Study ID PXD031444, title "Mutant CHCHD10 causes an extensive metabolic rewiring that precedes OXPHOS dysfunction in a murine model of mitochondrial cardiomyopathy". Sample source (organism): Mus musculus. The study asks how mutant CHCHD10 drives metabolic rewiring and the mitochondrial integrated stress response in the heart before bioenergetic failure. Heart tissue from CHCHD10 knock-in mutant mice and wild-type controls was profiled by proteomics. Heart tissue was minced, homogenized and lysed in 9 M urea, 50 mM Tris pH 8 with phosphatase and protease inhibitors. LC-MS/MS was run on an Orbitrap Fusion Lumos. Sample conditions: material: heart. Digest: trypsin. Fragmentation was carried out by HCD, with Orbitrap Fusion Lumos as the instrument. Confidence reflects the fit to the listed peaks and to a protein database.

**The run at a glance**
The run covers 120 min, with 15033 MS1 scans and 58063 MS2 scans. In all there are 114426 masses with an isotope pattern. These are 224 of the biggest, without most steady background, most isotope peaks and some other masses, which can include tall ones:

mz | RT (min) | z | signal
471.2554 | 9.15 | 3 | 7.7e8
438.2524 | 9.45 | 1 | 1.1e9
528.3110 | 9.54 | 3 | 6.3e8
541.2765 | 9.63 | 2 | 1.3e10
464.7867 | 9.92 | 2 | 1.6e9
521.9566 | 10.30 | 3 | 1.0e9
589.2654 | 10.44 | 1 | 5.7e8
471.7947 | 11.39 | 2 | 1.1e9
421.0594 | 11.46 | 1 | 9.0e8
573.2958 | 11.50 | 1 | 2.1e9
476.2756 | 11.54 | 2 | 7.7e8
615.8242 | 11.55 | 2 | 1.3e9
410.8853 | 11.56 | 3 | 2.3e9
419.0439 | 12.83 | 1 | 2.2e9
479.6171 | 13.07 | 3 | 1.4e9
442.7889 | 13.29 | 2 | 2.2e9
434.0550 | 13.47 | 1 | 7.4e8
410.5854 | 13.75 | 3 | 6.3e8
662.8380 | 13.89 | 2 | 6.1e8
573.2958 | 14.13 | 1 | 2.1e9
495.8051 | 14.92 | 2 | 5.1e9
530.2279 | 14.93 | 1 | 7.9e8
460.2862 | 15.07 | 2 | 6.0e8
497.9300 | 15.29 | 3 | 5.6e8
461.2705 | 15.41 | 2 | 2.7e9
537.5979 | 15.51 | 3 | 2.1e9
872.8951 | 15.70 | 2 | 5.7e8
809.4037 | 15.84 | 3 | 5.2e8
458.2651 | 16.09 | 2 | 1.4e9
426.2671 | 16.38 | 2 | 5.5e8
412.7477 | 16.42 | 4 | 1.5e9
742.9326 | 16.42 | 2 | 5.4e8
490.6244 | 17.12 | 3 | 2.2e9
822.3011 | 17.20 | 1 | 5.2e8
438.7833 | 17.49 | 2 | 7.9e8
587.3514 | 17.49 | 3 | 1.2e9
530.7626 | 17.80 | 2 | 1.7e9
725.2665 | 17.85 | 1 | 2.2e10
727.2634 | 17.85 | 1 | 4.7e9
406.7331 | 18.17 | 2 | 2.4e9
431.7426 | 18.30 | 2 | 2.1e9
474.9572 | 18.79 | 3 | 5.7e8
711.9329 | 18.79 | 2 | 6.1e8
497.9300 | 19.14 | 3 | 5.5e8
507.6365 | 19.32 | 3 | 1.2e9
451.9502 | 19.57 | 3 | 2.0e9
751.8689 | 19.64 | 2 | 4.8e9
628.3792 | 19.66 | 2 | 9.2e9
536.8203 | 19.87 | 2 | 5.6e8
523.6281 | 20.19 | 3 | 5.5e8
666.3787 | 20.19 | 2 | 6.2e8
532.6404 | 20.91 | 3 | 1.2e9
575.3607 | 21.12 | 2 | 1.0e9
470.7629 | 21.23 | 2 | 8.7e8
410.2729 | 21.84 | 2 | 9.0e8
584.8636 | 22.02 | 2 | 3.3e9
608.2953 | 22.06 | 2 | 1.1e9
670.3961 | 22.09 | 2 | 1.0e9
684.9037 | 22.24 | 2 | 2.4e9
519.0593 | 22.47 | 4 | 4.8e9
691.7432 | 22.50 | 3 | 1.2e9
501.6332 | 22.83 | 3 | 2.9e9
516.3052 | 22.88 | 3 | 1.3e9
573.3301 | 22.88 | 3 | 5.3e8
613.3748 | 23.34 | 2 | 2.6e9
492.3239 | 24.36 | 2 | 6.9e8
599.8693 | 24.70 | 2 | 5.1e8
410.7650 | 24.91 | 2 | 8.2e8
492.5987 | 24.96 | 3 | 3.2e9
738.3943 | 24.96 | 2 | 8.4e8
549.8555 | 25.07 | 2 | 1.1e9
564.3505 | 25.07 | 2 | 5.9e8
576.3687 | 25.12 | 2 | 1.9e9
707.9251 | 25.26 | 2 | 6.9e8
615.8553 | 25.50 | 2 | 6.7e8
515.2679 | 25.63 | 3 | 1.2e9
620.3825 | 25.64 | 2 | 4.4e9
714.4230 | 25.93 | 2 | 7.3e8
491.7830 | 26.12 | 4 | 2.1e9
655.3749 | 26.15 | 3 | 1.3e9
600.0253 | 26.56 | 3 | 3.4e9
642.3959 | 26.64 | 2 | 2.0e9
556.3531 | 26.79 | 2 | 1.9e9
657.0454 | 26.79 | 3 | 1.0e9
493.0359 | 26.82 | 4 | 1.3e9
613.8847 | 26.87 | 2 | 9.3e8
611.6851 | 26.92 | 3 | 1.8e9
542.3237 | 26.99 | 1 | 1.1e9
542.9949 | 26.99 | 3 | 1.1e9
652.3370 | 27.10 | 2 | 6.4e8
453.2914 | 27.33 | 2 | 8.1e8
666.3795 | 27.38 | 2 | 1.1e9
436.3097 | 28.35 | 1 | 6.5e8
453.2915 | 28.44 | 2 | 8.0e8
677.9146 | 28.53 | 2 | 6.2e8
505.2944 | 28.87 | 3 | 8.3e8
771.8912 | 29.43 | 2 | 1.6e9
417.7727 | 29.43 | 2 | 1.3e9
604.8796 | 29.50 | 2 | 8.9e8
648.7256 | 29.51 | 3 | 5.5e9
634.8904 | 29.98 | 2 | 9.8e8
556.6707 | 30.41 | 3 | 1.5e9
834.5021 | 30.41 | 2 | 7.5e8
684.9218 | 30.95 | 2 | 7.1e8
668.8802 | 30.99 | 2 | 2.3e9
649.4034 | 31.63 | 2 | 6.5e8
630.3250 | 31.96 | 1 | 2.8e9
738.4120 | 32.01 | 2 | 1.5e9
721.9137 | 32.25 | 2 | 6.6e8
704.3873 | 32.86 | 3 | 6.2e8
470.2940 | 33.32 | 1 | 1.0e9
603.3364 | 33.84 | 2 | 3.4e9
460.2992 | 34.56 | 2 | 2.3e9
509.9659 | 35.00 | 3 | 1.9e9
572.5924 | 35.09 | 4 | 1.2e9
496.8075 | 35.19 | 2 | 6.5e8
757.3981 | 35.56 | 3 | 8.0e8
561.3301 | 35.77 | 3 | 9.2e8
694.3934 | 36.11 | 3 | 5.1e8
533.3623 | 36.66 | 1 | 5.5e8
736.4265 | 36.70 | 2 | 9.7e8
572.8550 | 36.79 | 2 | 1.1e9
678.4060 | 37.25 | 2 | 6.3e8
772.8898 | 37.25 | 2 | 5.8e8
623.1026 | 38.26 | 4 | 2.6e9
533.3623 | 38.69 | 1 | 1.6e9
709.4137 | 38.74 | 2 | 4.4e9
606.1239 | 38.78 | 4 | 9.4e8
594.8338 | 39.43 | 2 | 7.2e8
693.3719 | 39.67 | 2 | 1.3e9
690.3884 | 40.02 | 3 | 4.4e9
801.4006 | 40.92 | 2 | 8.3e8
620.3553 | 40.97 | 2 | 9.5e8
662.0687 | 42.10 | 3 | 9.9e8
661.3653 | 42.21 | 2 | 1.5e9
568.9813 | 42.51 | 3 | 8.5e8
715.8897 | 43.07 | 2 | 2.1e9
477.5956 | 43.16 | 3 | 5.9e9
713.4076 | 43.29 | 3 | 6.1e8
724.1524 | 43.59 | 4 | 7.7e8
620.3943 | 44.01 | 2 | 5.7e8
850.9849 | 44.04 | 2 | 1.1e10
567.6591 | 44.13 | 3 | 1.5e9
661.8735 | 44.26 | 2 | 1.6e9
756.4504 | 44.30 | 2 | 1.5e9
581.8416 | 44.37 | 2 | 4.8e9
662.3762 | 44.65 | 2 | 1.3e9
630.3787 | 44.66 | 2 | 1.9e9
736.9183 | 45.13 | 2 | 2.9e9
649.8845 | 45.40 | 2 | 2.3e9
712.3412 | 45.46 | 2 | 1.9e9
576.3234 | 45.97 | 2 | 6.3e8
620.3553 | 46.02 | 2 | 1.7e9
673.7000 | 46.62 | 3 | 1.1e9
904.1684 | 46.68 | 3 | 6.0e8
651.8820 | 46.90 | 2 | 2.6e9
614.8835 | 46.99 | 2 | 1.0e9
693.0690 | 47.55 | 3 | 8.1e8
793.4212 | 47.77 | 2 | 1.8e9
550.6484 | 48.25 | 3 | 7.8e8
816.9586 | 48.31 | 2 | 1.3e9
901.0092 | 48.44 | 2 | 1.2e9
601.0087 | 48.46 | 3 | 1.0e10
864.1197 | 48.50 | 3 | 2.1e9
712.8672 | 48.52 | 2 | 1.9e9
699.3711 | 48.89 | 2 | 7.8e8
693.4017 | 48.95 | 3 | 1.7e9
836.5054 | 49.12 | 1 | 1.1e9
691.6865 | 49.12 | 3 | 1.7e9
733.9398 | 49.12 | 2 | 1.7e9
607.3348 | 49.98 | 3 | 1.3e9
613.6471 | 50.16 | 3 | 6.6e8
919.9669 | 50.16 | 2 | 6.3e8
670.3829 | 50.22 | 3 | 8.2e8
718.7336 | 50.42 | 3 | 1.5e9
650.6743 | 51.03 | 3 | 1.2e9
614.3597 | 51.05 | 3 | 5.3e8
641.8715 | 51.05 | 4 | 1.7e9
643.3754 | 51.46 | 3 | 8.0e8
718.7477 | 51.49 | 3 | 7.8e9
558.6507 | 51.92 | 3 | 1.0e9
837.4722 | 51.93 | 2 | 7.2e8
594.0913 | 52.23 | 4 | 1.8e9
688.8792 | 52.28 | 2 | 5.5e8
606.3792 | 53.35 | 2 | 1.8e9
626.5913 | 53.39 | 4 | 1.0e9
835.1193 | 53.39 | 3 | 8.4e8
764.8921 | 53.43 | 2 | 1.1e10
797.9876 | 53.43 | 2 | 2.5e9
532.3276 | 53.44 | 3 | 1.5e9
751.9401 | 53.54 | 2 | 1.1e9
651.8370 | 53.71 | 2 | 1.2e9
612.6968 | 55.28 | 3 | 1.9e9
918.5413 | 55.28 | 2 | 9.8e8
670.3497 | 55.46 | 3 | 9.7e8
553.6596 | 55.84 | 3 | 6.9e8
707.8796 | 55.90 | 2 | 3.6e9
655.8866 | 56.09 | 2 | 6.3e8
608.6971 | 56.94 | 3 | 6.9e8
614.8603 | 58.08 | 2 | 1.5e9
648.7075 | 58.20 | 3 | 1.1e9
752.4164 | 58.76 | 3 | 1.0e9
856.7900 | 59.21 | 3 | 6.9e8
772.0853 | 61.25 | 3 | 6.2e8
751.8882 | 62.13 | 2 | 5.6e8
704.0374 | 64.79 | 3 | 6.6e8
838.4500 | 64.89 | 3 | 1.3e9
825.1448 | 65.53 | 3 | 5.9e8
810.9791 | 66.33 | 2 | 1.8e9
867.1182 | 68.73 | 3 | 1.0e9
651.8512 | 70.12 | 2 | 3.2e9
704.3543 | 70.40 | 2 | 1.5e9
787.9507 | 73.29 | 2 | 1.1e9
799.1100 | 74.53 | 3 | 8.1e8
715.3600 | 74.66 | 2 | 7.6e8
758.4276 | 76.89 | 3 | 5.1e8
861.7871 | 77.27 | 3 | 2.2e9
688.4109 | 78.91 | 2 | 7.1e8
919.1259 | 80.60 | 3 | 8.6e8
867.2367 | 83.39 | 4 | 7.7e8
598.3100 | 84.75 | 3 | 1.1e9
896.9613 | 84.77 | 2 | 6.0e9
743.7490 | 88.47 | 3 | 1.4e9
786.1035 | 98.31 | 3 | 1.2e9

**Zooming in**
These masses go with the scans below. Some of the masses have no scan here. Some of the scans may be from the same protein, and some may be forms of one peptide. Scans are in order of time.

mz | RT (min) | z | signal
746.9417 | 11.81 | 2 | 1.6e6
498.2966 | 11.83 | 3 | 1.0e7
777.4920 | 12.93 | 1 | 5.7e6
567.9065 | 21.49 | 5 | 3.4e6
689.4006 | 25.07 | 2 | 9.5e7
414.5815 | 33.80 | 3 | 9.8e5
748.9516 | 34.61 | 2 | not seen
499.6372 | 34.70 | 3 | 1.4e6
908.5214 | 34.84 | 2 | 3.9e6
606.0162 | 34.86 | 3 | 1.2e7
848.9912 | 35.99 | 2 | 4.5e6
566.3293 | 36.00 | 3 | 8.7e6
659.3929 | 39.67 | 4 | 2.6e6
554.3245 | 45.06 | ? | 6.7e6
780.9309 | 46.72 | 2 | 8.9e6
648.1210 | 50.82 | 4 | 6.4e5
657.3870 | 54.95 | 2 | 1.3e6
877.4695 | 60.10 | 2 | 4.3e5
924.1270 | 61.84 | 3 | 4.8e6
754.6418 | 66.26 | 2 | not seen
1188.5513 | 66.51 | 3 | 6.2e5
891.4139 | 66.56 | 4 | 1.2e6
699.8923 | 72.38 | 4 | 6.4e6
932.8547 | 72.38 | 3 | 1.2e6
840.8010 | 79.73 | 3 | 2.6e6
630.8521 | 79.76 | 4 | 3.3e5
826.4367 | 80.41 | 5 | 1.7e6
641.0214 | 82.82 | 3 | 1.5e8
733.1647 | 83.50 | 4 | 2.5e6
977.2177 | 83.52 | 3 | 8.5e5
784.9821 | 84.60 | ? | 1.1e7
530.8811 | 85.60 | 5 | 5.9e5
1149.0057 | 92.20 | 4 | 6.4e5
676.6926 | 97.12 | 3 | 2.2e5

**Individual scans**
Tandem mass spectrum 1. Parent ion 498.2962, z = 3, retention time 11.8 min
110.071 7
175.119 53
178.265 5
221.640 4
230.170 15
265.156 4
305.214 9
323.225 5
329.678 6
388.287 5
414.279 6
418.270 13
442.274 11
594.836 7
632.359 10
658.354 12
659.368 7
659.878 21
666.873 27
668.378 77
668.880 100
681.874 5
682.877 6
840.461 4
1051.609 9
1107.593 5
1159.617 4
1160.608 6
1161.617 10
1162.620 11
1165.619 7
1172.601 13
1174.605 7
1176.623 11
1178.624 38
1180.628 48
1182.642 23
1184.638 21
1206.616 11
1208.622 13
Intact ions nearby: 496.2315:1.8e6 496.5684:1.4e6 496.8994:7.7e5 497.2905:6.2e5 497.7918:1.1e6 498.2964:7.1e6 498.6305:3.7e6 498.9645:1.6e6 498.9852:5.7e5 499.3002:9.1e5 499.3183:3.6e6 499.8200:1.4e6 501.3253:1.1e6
Call: [TMTpro]-HSELK[TMTpro]DR (prob. 0.90)
Protein: Alpha-2-macroglobulin receptor-associated protein (Lrpap1, P55302)
Ions assigned: 110.071 is H immonium, 175.119 is y1, 221.640 is b1^2, 265.156 is b2^2, 305.214 is whole tag, 329.678 is b3^2, 414.279 is a1, 418.270 is y4^2, 442.274 is b1, 658.354 is b3, 659.878 is b6^2, 1051.609 is y6

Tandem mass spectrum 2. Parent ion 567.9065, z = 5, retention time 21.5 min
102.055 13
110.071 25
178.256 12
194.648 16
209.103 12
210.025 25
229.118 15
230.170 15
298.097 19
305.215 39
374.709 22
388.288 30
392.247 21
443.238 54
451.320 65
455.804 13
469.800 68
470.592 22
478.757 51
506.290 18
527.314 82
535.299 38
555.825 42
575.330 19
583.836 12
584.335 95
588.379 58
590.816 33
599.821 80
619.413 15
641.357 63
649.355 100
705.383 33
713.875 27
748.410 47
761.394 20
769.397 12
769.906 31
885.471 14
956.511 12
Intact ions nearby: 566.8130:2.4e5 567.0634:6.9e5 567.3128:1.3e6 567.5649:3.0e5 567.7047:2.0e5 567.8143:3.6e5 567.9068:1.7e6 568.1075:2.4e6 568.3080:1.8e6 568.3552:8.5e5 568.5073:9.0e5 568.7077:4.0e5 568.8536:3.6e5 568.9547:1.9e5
Call: [TMTpro]-SNK[TMTpro]N[Deamidated]GGNQEVEIAHC[Carbamidomethyl]HK[TMTpro] (prob. 0.99)
Protein: cAMP-dependent protein kinase type II-alpha regulatory subunit (Prkar2a, P12367)
Ions assigned: 102.055 is E immonium, 110.071 is H immonium, 209.103 is internal-AH, 229.118 is internal-EV, 298.097 is internal-HC[Carbamidomethyl], 305.215 is whole tag, 374.709 is y3^2, 392.247 is b1, 443.238 is y4^2, 451.320 is y1, 469.800 is b3^2, 478.757 is y5^2, 506.290 is b2, 527.314 is b4^2, 535.299 is y6^2, 555.825 is b5^2, 575.330 is b6-H2O^2, 584.335 is b6^2, 588.379 is y2, 590.816 is y7-H2O^2, 599.821 is y7^2, 641.357 is b7^2, 649.355 is y8^2, 705.383 is b8^2, 713.875 is y9^2, 748.410 is y3, 761.394 is b9-NH3^2, 769.397 is y10-NH3^2, 769.906 is b9^2, 885.471 is y4, 956.511 is y5

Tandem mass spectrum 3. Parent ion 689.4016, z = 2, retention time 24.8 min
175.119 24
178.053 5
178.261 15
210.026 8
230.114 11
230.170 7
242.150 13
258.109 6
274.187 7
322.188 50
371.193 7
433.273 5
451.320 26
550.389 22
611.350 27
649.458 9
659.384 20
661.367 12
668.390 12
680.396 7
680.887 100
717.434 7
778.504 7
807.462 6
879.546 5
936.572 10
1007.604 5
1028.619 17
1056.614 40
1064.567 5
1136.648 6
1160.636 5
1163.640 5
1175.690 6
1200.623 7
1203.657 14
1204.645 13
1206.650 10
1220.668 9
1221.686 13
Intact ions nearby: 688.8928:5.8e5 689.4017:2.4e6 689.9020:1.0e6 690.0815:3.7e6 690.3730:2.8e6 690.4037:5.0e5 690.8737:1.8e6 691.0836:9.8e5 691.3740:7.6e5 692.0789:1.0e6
Call: [TMTpro]-QQRPLEFR (prob. 0.90)
Protein: Myeloid leukemia factor 2 (Mlf2, Q99KX1)
Ions assigned: 175.119 is y1, 322.188 is y2, 433.273 is b1, 661.367 is y5, 680.396 is p-H2O^2, 680.887 is p-NH3^2, 717.434 is b3, 1028.619 is a6, 1056.614 is b6

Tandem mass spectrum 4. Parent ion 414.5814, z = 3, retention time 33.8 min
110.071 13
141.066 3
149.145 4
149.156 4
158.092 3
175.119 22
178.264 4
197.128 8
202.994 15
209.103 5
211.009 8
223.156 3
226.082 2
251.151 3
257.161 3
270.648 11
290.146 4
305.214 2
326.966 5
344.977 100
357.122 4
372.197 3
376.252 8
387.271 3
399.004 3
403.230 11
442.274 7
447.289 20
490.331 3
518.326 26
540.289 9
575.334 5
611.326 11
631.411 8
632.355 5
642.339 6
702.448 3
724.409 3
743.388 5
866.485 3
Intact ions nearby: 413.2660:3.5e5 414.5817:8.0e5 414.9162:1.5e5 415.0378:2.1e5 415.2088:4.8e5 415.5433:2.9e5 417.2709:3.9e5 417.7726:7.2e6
Call: [TMTpro]-AAALAHLDR (prob. 0.99)
Protein: Amine oxidase [copper-containing] 3 (Aoc3, O70423) (or a close relative)
Ions assigned: 110.071 is H immonium, 158.092 is y1-NH3, 175.119 is y1, 209.103 is internal-AH, 223.156 is internal-HL-CO, 251.151 is internal-HL, 270.648 is y4^2, 290.146 is y2, 305.214 is whole tag, 376.252 is b1, 403.230 is y3, 447.289 is b2, 490.331 is a3, 518.326 is b3, 540.289 is y4, 611.326 is y5, 631.411 is b4, 702.448 is b5, 724.409 is y6, 866.485 is y8

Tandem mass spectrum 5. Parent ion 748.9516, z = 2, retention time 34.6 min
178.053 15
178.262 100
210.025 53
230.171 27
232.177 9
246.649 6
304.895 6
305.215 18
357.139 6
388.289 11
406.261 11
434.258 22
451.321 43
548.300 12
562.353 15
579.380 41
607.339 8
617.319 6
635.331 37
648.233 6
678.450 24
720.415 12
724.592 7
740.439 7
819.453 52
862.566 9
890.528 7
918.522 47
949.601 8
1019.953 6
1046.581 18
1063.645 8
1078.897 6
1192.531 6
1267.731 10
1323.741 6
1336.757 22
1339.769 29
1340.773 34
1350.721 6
Call: [TMTpro]-ENSIAVQK[TMTpro] (prob. 0.99)
Protein: Guanylate-binding protein 7 (Gbp7, Q91Z40) (or a close relative)
Ions assigned: 305.215 is whole tag, 406.261 is a1, 434.258 is b1, 451.321 is y1, 548.300 is b2, 562.353 is y2-NH3, 579.380 is y2, 607.339 is a3, 617.319 is b3-H2O, 635.331 is b3, 678.450 is y3, 740.439 is p-NH3^2, 819.453 is b5, 862.566 is y5, 890.528 is a6, 918.522 is b6, 949.601 is y6, 1046.581 is b7, 1063.645 is y7

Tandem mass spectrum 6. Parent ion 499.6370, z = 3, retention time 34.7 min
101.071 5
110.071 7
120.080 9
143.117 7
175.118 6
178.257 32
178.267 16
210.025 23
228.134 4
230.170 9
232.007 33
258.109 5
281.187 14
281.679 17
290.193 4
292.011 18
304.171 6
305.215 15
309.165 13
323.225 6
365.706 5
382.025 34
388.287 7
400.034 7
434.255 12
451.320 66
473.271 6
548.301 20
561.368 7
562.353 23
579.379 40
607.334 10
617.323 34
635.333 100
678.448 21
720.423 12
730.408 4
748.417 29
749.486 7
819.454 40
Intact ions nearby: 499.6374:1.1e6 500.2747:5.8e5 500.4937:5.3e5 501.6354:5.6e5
The same neutral mass as scan 5, at another charge and at about the same time. Recurring here: scan 5's b1, b2, b3, b5, y1, y2 and y3.
Call: [TMTpro]-ENSIAVQK[TMTpro] (prob. 0.99)
Protein: Guanylate-binding protein 7 (Gbp7, Q91Z40) (or a close relative)
Ions assigned: 101.071 is Q immonium, 228.134 is internal-VQ, 281.679 is y2-NH3^2, 290.193 is y2^2, 305.215 is whole tag, 434.255 is b1, 451.320 is y1, 548.301 is b2, 561.368 is y2-H2O, 562.353 is y2-NH3, 579.379 is y2, 607.334 is a3, 617.323 is b3-H2O, 635.333 is b3, 678.448 is y3, 720.423 is a4, 730.408 is b4-H2O, 748.417 is b4, 749.486 is y4, 819.454 is b5

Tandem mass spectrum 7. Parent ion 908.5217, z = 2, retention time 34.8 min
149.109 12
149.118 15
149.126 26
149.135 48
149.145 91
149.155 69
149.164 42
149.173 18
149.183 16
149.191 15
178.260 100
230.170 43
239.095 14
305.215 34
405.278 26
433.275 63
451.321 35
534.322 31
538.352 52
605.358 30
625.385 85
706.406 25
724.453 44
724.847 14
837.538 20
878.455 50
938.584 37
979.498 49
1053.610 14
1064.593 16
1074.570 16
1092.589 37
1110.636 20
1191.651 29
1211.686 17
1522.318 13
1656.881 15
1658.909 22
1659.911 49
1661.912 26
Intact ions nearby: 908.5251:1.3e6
Call: [TMTpro]-QTATGDTIVSSK[TMTpro] (prob. 0.99)
Protein: Ribosome-releasing factor 2, mitochondrial (Gfm2, Q8R2Q4)
Ions assigned: 305.215 is whole tag, 405.278 is a1, 433.275 is b1, 451.321 is y1, 534.322 is b2, 538.352 is y2, 605.358 is b3, 625.385 is y3, 706.406 is b4, 724.453 is y4, 837.538 is y5, 878.455 is b6, 938.584 is y6, 979.498 is b7, 1053.610 is y7, 1064.593 is a8, 1074.570 is b8-H2O, 1092.589 is b8, 1110.636 is y8, 1191.651 is b9, 1211.686 is y9

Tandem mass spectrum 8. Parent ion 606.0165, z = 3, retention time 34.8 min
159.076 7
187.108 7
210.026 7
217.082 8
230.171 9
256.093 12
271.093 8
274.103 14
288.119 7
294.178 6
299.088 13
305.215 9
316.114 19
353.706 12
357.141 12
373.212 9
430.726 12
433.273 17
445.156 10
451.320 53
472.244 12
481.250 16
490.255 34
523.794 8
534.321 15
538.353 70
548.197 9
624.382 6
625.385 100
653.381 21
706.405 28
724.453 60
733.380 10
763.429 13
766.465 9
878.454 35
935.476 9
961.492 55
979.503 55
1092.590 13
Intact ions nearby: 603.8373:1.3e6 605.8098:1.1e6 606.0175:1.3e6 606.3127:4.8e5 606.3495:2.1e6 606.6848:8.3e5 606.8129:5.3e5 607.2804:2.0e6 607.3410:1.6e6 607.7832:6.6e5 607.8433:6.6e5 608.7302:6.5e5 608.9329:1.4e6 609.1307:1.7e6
The same neutral mass as scan 7, at another charge and at about the same time. Shared peaks include scan 7's b4, b6, b7, b8, y1, y2, y3 and y4.
Call: [TMTpro]-QTATGDTIVSSK[TMTpro] (prob. 0.99)
Protein: Ribosome-releasing factor 2, mitochondrial (Gfm2, Q8R2Q4)
Ions assigned: 159.076 is internal-TG, 187.108 is internal-VS, 217.082 is internal-DT, 256.093 is internal-TGD-H2O, 274.103 is internal-TGD, 305.215 is whole tag, 433.273 is b1, 451.320 is y1, 534.321 is b2, 538.353 is y2, 625.385 is y3, 706.405 is b4, 724.453 is y4, 763.429 is b5, 878.454 is b6, 961.492 is b7-H2O, 979.503 is b7, 1092.590 is b8

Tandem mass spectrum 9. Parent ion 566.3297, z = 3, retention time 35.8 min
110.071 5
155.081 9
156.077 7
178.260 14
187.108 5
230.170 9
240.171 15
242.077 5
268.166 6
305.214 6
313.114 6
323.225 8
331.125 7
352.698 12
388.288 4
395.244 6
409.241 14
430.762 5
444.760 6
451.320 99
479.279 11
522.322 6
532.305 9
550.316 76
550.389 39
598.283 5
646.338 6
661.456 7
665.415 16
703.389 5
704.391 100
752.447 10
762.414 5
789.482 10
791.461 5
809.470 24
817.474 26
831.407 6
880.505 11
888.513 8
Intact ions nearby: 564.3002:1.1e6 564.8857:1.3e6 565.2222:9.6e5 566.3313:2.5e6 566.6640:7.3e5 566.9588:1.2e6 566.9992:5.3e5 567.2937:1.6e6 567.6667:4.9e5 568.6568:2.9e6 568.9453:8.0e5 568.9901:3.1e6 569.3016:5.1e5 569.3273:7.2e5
Call: [TMTpro]-SSAPGIAGSDVK[TMTpro] (prob. 0.99)
Protein: Ribosome-releasing factor 2, mitochondrial (Gfm2, Q8R2Q4)
Ions assigned: 155.081 is internal-PG, 268.166 is internal-PGI, 305.214 is whole tag, 331.125 is internal-AGSD, 451.320 is y1, 479.279 is b2, 522.322 is a3, 532.305 is b3-H2O, 550.316 is b3, 550.389 is y2, 665.415 is y3, 704.391 is b5, 752.447 is y4, 789.482 is a6, 791.461 is y5-H2O, 809.470 is y5, 817.474 is b6, 880.505 is y6, 888.513 is b7

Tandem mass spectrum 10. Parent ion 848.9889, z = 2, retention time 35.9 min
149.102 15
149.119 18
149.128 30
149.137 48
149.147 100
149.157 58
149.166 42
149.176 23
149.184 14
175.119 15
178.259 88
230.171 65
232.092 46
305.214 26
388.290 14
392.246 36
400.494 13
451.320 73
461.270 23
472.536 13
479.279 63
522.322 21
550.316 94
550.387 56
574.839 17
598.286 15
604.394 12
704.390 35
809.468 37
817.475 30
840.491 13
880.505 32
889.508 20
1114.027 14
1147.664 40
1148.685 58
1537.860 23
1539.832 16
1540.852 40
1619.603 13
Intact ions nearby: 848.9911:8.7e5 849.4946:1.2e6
Same neutral mass as scan 9, in a different charge state and at about the same time. Recurring here: scan 9's b2, b3, b5, b6, y1, y2, y5 and y6.
Call: [TMTpro]-SSAPGIAGSDVK[TMTpro] (prob. 0.99)
Protein: Ribosome-releasing factor 2, mitochondrial (Gfm2, Q8R2Q4)
Ions assigned: 305.214 is whole tag, 392.246 is b1, 451.320 is y1, 461.270 is b2-H2O, 479.279 is b2, 522.322 is a3, 550.316 is b3, 550.387 is y2, 704.390 is b5, 809.468 is y5, 817.475 is b6, 880.505 is y6, 1147.664 is y9

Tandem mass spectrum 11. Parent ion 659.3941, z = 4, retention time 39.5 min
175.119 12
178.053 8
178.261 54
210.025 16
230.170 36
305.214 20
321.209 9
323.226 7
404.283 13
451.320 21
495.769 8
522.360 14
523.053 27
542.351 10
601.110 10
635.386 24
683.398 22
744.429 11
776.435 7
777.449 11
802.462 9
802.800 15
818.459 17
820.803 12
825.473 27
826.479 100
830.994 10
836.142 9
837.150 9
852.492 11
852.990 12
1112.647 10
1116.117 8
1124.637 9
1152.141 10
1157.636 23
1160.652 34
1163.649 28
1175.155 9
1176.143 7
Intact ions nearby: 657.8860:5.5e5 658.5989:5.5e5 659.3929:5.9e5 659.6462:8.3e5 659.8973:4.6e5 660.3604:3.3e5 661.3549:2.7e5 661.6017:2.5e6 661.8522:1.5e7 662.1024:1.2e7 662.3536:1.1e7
Call: [TMTpro]-VEGLDK[TMTpro]DGEK[TMTpro]EAK[TMTpro] (prob. 0.99)
Protein: Alpha-2-macroglobulin receptor-associated protein (Lrpap1, P55302)
Ions assigned: 305.214 is whole tag, 404.283 is b1, 451.320 is y1, 522.360 is y2, 542.351 is y4^2, 635.386 is y6^2, 683.398 is b7^2, 744.429 is y12^3, 776.435 is b9^2, 818.459 is b5

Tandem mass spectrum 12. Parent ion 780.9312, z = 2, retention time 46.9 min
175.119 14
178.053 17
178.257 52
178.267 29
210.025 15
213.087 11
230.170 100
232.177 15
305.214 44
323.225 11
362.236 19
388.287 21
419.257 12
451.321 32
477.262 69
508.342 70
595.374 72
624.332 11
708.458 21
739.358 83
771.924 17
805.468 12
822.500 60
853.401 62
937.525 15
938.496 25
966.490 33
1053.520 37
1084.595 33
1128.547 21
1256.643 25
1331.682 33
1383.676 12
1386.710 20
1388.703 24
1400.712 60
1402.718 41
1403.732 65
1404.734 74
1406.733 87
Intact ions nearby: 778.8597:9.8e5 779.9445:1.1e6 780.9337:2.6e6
Call: [TMTpro]-GDFDNLSGK[TMTpro] (prob. 0.99)
Protein: DnaJ homolog subfamily C member 28 (Dnajc28, Q8VCE1)
Ions assigned: 305.214 is whole tag, 362.236 is b1, 451.321 is y1, 477.262 is b2, 508.342 is y2, 595.374 is y3, 624.332 is b3, 708.458 is y4, 739.358 is b4, 771.924 is p-H2O^2, 805.468 is y5-NH3, 822.500 is y5, 853.401 is b5, 937.525 is y6, 938.496 is a6, 966.490 is b6, 1053.520 is b7, 1084.595 is y7

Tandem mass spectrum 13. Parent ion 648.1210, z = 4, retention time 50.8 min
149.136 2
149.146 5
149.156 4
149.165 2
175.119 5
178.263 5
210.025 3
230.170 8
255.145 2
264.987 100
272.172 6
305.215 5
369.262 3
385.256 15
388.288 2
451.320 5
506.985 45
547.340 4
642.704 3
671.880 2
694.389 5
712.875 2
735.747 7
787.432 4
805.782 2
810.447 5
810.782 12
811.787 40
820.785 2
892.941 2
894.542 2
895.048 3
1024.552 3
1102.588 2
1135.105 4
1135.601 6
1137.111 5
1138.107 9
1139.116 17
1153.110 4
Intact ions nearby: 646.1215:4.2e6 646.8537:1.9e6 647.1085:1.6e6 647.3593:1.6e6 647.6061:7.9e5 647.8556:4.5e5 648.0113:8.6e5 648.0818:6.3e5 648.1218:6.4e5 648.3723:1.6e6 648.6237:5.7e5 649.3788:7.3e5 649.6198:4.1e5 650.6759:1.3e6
Call: [TMTpro]-K[TMTpro]AFEEESVEK[TMTpro]DIPR (prob. 0.90)
Protein: Chitinase-like protein 3 (Chil3, O35744)
Ions assigned: 175.119 is y1, 255.145 is y2-NH3, 272.172 is y2, 305.215 is whole tag, 369.262 is b1^2, 385.256 is y3, 671.880 is b6^2, 735.747 is b11^3

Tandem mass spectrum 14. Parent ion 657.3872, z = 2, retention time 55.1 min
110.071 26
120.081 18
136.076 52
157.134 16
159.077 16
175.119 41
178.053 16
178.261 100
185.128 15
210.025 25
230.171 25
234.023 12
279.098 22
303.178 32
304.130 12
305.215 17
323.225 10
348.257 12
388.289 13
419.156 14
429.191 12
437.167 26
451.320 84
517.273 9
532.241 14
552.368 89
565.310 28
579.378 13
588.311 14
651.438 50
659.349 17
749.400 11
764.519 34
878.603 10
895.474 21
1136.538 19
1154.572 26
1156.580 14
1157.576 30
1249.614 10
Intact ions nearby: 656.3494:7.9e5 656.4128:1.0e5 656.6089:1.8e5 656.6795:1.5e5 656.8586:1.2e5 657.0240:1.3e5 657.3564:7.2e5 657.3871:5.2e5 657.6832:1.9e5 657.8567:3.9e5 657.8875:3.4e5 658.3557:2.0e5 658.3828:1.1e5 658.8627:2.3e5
Call: GTYDILVTK[TMTpro] (prob. 0.99)
Protein: cAMP-dependent protein kinase type II-alpha regulatory subunit (Prkar2a, P12367)
Ions assigned: 136.076 is Y immonium, 159.077 is b2, 304.130 is b3-H2O, 305.215 is whole tag, 419.156 is b4-H2O, 437.167 is b4, 451.320 is y1, 532.241 is b5-H2O, 552.368 is y2, 651.438 is y3, 764.519 is y4

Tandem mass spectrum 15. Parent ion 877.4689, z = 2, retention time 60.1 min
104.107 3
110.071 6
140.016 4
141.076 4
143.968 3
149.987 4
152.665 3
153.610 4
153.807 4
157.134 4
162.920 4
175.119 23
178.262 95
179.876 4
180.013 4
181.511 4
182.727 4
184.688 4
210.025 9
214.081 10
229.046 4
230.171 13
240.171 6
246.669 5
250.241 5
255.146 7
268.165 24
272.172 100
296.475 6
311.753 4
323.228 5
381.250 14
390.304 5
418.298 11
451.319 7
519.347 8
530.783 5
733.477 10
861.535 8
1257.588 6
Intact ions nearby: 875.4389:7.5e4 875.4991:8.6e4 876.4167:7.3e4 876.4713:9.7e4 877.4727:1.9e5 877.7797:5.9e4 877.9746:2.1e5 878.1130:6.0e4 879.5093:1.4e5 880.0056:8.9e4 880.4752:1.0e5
Call: [TMTpro]-LTTLQVYDEDPR (prob. 0.85)
Protein: tRNA endonuclease ANKZF1 (Ankzf1, Q80UU1)
Ions assigned: 175.119 is y1, 255.146 is y2-NH3, 272.172 is y2, 390.304 is a1, 418.298 is b1, 519.347 is b2, 733.477 is b4, 861.535 is b5

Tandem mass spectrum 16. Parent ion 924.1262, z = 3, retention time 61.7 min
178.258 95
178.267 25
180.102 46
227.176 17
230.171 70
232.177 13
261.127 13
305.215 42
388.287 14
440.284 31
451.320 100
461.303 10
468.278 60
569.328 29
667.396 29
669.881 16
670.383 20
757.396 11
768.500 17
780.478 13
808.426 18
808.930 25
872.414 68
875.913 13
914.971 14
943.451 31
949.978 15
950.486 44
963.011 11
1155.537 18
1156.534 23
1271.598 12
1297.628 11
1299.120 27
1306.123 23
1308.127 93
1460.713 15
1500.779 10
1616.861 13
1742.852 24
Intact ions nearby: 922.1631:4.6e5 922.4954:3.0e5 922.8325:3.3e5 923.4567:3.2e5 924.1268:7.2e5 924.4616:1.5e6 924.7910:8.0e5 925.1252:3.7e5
Call: [TMTpro]-YTMGDAPDYDRSQWLSEK[TMTpro] (prob. 0.99)
Protein: Glutathione S-transferase Mu 2 (Gstm2, P15626) (or a close relative)
Ions assigned: 305.215 is whole tag, 440.284 is a1, 451.320 is y1, 468.278 is b1, 569.328 is b2, 667.396 is y3, 757.396 is b4, 780.478 is y4, 808.426 is y10^2, 808.930 is y10^2 iso1, 872.414 is b5, 943.451 is b6, 949.978 is y13^2, 1155.537 is b8, 1156.534 is b8 iso1

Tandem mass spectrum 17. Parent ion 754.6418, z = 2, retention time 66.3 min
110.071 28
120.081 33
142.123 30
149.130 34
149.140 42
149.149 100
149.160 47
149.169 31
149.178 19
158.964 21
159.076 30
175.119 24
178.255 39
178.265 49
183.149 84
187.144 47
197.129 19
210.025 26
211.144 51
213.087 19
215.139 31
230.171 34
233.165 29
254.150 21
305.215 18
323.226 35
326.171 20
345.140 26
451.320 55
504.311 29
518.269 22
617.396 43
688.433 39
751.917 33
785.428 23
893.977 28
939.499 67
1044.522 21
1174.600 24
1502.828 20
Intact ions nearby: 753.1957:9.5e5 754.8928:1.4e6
Call: none found

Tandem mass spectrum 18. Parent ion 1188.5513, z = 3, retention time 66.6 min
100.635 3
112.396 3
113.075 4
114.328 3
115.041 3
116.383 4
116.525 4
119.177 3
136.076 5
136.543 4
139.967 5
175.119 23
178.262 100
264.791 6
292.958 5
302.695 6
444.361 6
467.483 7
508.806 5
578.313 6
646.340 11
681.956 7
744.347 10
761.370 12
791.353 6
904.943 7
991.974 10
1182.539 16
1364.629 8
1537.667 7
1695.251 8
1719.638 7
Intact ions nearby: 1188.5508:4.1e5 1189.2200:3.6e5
Call: [TMTpro]-TGDQEERQ[Deamidated]DYINLDESEAAAFDDEWRR (prob. 0.30); [TMTpro]-TGDQ[Deamidated]EERQDYINLDESEAAAFDDEWRR (prob. 0.20); [TMTpro]-TGDQEERQDYINLDESEAAAFDDEWRR picked at isotope +1 (prob. 0.10)
The 1 Da shift has two readings: isotope or deamidation.
Protein: Myeloid leukemia factor 2 (Mlf2, Q99KX1), if the peptide is right
Ions assigned (first sequence): 136.076 is Y immonium, 175.119 is y1, 578.313 is b3, 646.340 is y4, 744.347 is y5-NH3, 761.370 is y5, 791.353 is y13^2, 991.974 is b14^2, 1182.539 is p-H2O^3, 1364.629 is b9, 1695.251 is b26^2

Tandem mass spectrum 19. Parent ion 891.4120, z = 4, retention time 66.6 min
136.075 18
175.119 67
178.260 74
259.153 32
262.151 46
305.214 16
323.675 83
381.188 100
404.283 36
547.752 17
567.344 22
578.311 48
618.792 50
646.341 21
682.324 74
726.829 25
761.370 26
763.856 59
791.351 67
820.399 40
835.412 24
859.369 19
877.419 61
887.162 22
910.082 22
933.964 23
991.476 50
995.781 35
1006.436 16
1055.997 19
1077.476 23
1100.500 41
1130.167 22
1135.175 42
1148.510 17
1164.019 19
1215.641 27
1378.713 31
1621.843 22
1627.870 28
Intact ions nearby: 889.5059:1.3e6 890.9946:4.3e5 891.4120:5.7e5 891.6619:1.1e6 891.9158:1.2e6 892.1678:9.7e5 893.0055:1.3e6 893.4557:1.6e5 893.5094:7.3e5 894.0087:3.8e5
Call: [TMTpro]-TGDQEERQDYINLDESEAAAFDDEWRR (prob. 0.99)
Protein: Myeloid leukemia factor 2 (Mlf2, Q99KX1)
Ions assigned: 136.075 is Y immonium, 175.119 is y1, 259.153 is y3^2, 305.214 is whole tag, 323.675 is y4^2, 381.188 is y5^2, 547.752 is y8^2, 578.311 is b3, 618.792 is y10^2, 646.341 is y4, 682.324 is b9^2, 726.829 is y12^2, 761.370 is y5, 763.856 is b10^2, 791.351 is y13^2, 820.399 is b11^2, 835.412 is b5, 859.369 is y6-NH3, 877.419 is b12^2, 887.162 is p-NH3^4, 910.082 is y22^3, 933.964 is b13^2, 991.476 is b14^2, 995.781 is y24^3, 1006.436 is y7-NH3, 1055.997 is b15^2, 1077.476 is y8-NH3, 1100.500 is y18^2, 1130.167 is b26^3, 1148.510 is y9-NH3

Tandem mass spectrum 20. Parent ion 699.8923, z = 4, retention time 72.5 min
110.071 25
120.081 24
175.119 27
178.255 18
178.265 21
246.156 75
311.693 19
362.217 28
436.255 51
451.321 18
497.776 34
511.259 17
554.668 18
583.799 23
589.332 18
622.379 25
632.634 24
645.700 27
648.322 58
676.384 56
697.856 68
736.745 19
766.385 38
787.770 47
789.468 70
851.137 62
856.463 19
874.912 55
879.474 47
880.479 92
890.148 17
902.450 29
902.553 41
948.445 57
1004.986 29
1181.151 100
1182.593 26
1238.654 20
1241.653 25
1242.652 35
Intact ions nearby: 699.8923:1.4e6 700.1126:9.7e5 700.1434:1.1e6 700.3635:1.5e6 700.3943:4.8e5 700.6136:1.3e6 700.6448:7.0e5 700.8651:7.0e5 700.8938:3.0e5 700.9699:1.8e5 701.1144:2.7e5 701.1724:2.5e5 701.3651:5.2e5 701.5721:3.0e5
Call: [TMTpro]-MPLSEASDRELLK[TMTpro]ETIEAR (prob. 0.90)
Protein: Ribosome-releasing factor 2, mitochondrial (Gfm2, Q8R2Q4)
Ions assigned: 175.119 is y1, 246.156 is y2, 436.255 is b1, 554.668 is y11^3, 589.332 is y5, 645.700 is y14^3, 736.745 is b14^3, 787.770 is y18^3, 851.137 is b17^3, 1181.151 is y18^2
Probable co-eluting peptide: [TMTpro]-ELELLFGC[Carbamidomethyl]HVEGDAAETPPRPR [z=4] - 622.379 is y5, 676.384 is b3, 789.468 is b4, 902.553 is b5

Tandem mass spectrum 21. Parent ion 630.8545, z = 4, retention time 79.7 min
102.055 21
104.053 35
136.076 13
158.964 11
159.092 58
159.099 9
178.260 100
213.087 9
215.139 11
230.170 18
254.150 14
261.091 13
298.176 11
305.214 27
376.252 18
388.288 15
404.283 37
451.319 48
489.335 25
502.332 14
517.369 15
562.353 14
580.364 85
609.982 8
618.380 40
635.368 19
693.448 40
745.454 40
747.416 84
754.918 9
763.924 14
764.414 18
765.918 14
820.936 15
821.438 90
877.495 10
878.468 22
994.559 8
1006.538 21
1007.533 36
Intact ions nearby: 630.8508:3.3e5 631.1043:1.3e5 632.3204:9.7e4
Call: [TMTpro]-ALEEMESK[TMTpro]DWLEK[TMTpro] (prob. 0.99)
Protein: E3 ubiquitin-protein ligase RNF14 (Rnf14, Q9JI90)
Ions assigned: 102.055 is E immonium, 104.053 is M immonium, 159.092 is W immonium, 261.091 is internal-EM, 305.214 is whole tag, 376.252 is b1, 451.319 is y1, 489.335 is b2, 562.353 is y2-H2O, 580.364 is y2, 618.380 is b3, 635.368 is internal-SK[TMTpro]D, 693.448 is y3, 747.416 is b4, 754.918 is b8-H2O^2, 763.924 is b8^2, 764.414 is internal-ESK[TMTpro]D, 821.438 is b9^2, 878.468 is b5, 994.559 is y5, 1007.533 is y11-H2O^2

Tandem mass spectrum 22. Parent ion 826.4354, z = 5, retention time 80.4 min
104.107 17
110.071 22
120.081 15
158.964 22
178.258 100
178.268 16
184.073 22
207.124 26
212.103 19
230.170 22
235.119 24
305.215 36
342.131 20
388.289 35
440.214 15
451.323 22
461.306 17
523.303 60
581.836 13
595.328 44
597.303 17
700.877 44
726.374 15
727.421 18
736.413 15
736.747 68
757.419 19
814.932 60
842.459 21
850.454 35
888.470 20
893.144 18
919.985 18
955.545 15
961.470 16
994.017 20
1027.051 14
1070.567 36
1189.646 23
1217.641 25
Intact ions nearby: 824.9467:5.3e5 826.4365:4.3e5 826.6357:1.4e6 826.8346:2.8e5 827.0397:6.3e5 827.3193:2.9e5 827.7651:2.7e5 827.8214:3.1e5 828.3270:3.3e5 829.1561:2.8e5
Call: [TMTpro]-RILNEDGSPNLDFK[TMTpro]PEDQPHFDIK[TMTpro]DEF (prob. 0.98)
Protein: Neudesin (Nenf, Q9CQ45)
Ions assigned: 110.071 is H immonium, 120.081 is F immonium, 207.124 is internal-PH-CO, 212.103 is internal-PN, 235.119 is internal-PH, 305.215 is whole tag, 342.131 is internal-PED, 440.214 is internal-PNLD, 523.303 is b6^2, 595.328 is b8^2, 700.877 is b10^2, 726.374 is y9^2, 736.747 is b14^3, 757.419 is b11^2, 814.932 is b12^2, 842.459 is y4, 850.454 is b17^3, 888.470 is b13^2, 893.144 is b18^3, 955.545 is y5, 1070.567 is y6, 1189.646 is b8, 1217.641 is y7

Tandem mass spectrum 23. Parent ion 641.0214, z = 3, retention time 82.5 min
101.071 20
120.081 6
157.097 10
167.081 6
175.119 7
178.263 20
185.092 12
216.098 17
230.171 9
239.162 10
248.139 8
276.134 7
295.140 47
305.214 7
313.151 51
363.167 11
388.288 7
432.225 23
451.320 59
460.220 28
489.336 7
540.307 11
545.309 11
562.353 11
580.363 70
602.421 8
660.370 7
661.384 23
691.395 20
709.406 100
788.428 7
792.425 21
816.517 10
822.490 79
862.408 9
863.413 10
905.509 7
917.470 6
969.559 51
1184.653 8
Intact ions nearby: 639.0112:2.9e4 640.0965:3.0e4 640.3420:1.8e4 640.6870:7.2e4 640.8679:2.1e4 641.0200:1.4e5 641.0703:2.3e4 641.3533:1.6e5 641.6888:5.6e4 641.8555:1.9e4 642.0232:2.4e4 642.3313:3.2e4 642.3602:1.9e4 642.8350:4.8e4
Call: [TMTpro]-DLGAMIVEQGTVLDR (prob. 0.90)
Protein: Syntaxin-16 (Stx16, Q8BVI5)
Ions assigned: 101.071 is Q immonium, 175.119 is y1, 305.214 is whole tag, 562.353 is a3, 660.370 is y6, 661.384 is b4, 788.428 is y7, 792.425 is b5, 905.509 is b6, 917.470 is y8

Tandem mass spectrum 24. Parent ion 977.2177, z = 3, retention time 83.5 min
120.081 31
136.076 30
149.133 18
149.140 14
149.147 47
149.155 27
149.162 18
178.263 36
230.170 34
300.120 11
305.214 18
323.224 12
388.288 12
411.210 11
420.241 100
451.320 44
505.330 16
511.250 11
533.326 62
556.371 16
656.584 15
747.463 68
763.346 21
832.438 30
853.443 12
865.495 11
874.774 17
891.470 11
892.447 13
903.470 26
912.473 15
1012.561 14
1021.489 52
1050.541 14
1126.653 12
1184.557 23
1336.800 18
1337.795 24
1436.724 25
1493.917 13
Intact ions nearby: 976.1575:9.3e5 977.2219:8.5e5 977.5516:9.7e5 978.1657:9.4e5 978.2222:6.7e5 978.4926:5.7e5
Call: [TMTpro]-DIPSDAFTGLDPLGDK[TMTpro]EVK[TMTpro] (prob. 0.90)
Protein: Disabled homolog 2 (Dab2, P98078)
Ions assigned: 120.081 is F immonium, 300.120 is internal-PSD, 305.214 is whole tag, 420.241 is b1, 451.320 is y1, 505.330 is a2, 533.326 is b2, 556.371 is y4^2, 747.463 is y8^2, 832.438 is b5, 903.470 is b6, 1050.541 is b7, 1436.724 is b11, 1493.917 is y8

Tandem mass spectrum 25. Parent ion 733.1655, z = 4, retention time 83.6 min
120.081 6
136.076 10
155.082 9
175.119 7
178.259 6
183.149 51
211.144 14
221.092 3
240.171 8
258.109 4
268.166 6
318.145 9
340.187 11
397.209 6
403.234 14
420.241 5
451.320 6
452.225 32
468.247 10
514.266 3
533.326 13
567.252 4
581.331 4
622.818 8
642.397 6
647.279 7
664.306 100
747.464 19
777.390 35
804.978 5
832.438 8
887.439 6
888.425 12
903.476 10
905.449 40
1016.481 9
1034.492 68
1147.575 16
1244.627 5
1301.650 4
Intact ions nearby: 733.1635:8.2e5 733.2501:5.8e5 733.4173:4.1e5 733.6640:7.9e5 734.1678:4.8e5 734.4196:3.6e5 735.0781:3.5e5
Same neutral mass as scan 24, at another charge and at about the same time. Recurring here: that scan's b1, b2, b5, b6, y1 and y8^2.
Call: [TMTpro]-DIPSDAFTGLDPLGDK[TMTpro]EVK[TMTpro] (prob. 0.90)
Protein: Disabled homolog 2 (Dab2, P98078)
Ions assigned: 120.081 is F immonium, 420.241 is b1, 451.320 is y1, 533.326 is b2, 642.397 is y6^2, 747.464 is y8^2, 804.978 is y9^2, 832.438 is b5, 903.476 is b6

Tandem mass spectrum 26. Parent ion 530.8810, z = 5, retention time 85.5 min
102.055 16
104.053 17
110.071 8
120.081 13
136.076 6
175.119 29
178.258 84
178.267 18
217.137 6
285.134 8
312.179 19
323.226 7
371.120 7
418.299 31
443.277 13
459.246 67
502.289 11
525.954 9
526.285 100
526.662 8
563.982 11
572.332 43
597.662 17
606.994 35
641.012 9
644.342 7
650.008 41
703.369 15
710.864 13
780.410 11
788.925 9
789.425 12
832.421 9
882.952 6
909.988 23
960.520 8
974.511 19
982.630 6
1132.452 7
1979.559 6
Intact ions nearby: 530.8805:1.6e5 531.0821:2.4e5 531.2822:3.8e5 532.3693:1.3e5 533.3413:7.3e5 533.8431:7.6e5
Call: [TMTpro]-RPVLDREYQDIEEMIFHR (prob. 0.99)
Protein: Amine oxidase [copper-containing] 3 (Aoc3, O70423)
Ions assigned: 102.055 is E immonium, 104.053 is M immonium, 110.071 is H immonium, 120.081 is F immonium, 136.076 is Y immonium, 175.119 is y1, 285.134 is internal-FH, 312.179 is y2, 443.277 is b5^2, 459.246 is y3, 526.285 is b10^3, 563.982 is b11^3, 572.332 is y4, 606.994 is b12^3, 650.008 is b13^3, 703.369 is y5, 780.410 is b16^3, 788.925 is b10^2, 789.425 is b10^2 iso1, 832.421 is y6, 909.988 is b12^2, 974.511 is b13^2

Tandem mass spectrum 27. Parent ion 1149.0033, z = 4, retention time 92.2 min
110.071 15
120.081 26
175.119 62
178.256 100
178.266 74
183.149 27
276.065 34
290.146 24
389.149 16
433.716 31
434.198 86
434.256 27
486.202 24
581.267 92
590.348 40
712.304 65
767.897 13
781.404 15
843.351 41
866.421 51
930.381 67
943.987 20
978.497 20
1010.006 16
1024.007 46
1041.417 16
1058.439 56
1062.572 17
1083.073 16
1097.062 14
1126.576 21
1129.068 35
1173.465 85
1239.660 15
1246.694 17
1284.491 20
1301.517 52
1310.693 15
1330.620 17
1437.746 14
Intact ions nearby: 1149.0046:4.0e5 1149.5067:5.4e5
Call: not identified

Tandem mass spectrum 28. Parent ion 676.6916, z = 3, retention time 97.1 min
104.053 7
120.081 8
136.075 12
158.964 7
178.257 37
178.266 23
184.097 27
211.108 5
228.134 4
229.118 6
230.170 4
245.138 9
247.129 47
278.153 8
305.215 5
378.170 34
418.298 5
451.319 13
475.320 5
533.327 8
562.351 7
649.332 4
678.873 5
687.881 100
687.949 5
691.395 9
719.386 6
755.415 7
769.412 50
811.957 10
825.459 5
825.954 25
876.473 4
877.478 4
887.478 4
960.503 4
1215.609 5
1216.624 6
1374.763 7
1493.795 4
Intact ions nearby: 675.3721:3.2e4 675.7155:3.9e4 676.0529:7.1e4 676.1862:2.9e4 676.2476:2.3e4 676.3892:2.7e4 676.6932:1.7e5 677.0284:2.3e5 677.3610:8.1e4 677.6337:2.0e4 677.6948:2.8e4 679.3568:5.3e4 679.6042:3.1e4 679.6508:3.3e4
Call: not identified

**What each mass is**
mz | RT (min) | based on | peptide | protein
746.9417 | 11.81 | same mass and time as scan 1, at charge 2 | [TMTpro]-HSELK[TMTpro]DR | Lrpap1
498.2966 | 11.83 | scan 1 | [TMTpro]-HSELK[TMTpro]DR | Lrpap1
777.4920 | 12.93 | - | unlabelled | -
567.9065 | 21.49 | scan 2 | [TMTpro]-SNK[TMTpro]N[Deamidated]GGNQEVEIAHC[Carbamidomethyl]HK[TMTpro] | Prkar2a
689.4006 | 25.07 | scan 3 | [TMTpro]-QQRPLEFR | Mlf2
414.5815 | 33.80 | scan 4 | [TMTpro]-AAALAHLDR | Aoc3 (or a close relative)
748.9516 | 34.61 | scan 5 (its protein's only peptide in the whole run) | [TMTpro]-ENSIAVQK[TMTpro] | Gbp7 (or a close relative) (rests on one peptide)
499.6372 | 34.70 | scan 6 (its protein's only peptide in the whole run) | [TMTpro]-ENSIAVQK[TMTpro] | Gbp7 (or a close relative) (rests on one peptide)
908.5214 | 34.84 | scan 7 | [TMTpro]-QTATGDTIVSSK[TMTpro] | Gfm2
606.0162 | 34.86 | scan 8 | [TMTpro]-QTATGDTIVSSK[TMTpro] | Gfm2
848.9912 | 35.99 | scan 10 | [TMTpro]-SSAPGIAGSDVK[TMTpro] | Gfm2
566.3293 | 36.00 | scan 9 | [TMTpro]-SSAPGIAGSDVK[TMTpro] | Gfm2
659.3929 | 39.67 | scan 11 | [TMTpro]-VEGLDK[TMTpro]DGEK[TMTpro]EAK[TMTpro] | Lrpap1
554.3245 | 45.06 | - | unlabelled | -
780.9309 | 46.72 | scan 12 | [TMTpro]-GDFDNLSGK[TMTpro] | Dnajc28
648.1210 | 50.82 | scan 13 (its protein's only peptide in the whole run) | [TMTpro]-K[TMTpro]AFEEESVEK[TMTpro]DIPR | Chil3 (rests on one peptide)
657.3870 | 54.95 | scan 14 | GTYDILVTK[TMTpro] | Prkar2a
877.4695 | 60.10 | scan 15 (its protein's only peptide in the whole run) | [TMTpro]-LTTLQVYDEDPR | Ankzf1 (rests on one peptide)
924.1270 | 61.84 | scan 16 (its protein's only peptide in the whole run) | [TMTpro]-YTMGDAPDYDRSQWLSEK[TMTpro] | Gstm2 (or a close relative) (rests on one peptide)
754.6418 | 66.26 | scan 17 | unlabelled | -
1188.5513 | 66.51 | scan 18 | [TMTpro]-TGDQEERQ[Deamidated]DYINLDESEAAAFDDEWRR (only a guess) | Mlf2, if the peptide is right
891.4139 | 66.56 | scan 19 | [TMTpro]-TGDQEERQDYINLDESEAAAFDDEWRR | Mlf2
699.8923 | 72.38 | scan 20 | [TMTpro]-MPLSEASDRELLK[TMTpro]ETIEAR | Gfm2
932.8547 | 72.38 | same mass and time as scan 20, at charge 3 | [TMTpro]-MPLSEASDRELLK[TMTpro]ETIEAR | Gfm2
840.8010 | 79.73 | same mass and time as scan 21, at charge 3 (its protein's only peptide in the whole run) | [TMTpro]-ALEEMESK[TMTpro]DWLEK[TMTpro] | Rnf14 (rests on one peptide)
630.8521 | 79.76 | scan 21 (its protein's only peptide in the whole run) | [TMTpro]-ALEEMESK[TMTpro]DWLEK[TMTpro] | Rnf14 (rests on one peptide)
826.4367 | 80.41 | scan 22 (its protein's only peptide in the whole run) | [TMTpro]-RILNEDGSPNLDFK[TMTpro]PEDQPHFDIK[TMTpro]DEF | Nenf (rests on one peptide)
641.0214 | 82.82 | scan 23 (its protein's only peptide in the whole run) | [TMTpro]-DLGAMIVEQGTVLDR | Stx16 (rests on one peptide)
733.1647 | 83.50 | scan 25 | [TMTpro]-DIPSDAFTGLDPLGDK[TMTpro]EVK[TMTpro] | Dab2
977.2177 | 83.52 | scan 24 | [TMTpro]-DIPSDAFTGLDPLGDK[TMTpro]EVK[TMTpro] | Dab2
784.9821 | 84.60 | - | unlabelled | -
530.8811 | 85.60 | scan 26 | [TMTpro]-RPVLDREYQDIEEMIFHR | Aoc3
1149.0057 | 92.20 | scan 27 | unlabelled | -
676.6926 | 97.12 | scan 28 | unlabelled | -

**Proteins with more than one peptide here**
- Scans 1 and 11: 2 peptides of Alpha-2-macroglobulin receptor-associated protein (Lrpap1, P55302). These scans cover residues 101-113 and 224-230 of its 360 residues.
- Scans 2 and 14: 2 peptides of cAMP-dependent protein kinase type II-alpha regulatory subunit (Prkar2a, P12367). These scans cover residues 179-187 and 313-329 of its 401 residues.
- Scans 3 and 19: 2 peptides of Myeloid leukemia factor 2 (Mlf2, Q99KX1). These scans cover residues 171-197 and 204-211 of its 247 residues. Scan 18 may belong here too.
- Scans 4 and 26: 2 peptides of Amine oxidase [copper-containing] 3 (Aoc3, O70423). These scans cover residues 107-115 and 169-186 of its 765 residues. 1 of the peptides could also come from a close relative.
- Scans 7, 8, 9, 10 and 20: 3 peptides of Ribosome-releasing factor 2, mitochondrial (Gfm2, Q8R2Q4). These scans cover residues 46-57, 259-277 and 440-451 of its 779 residues.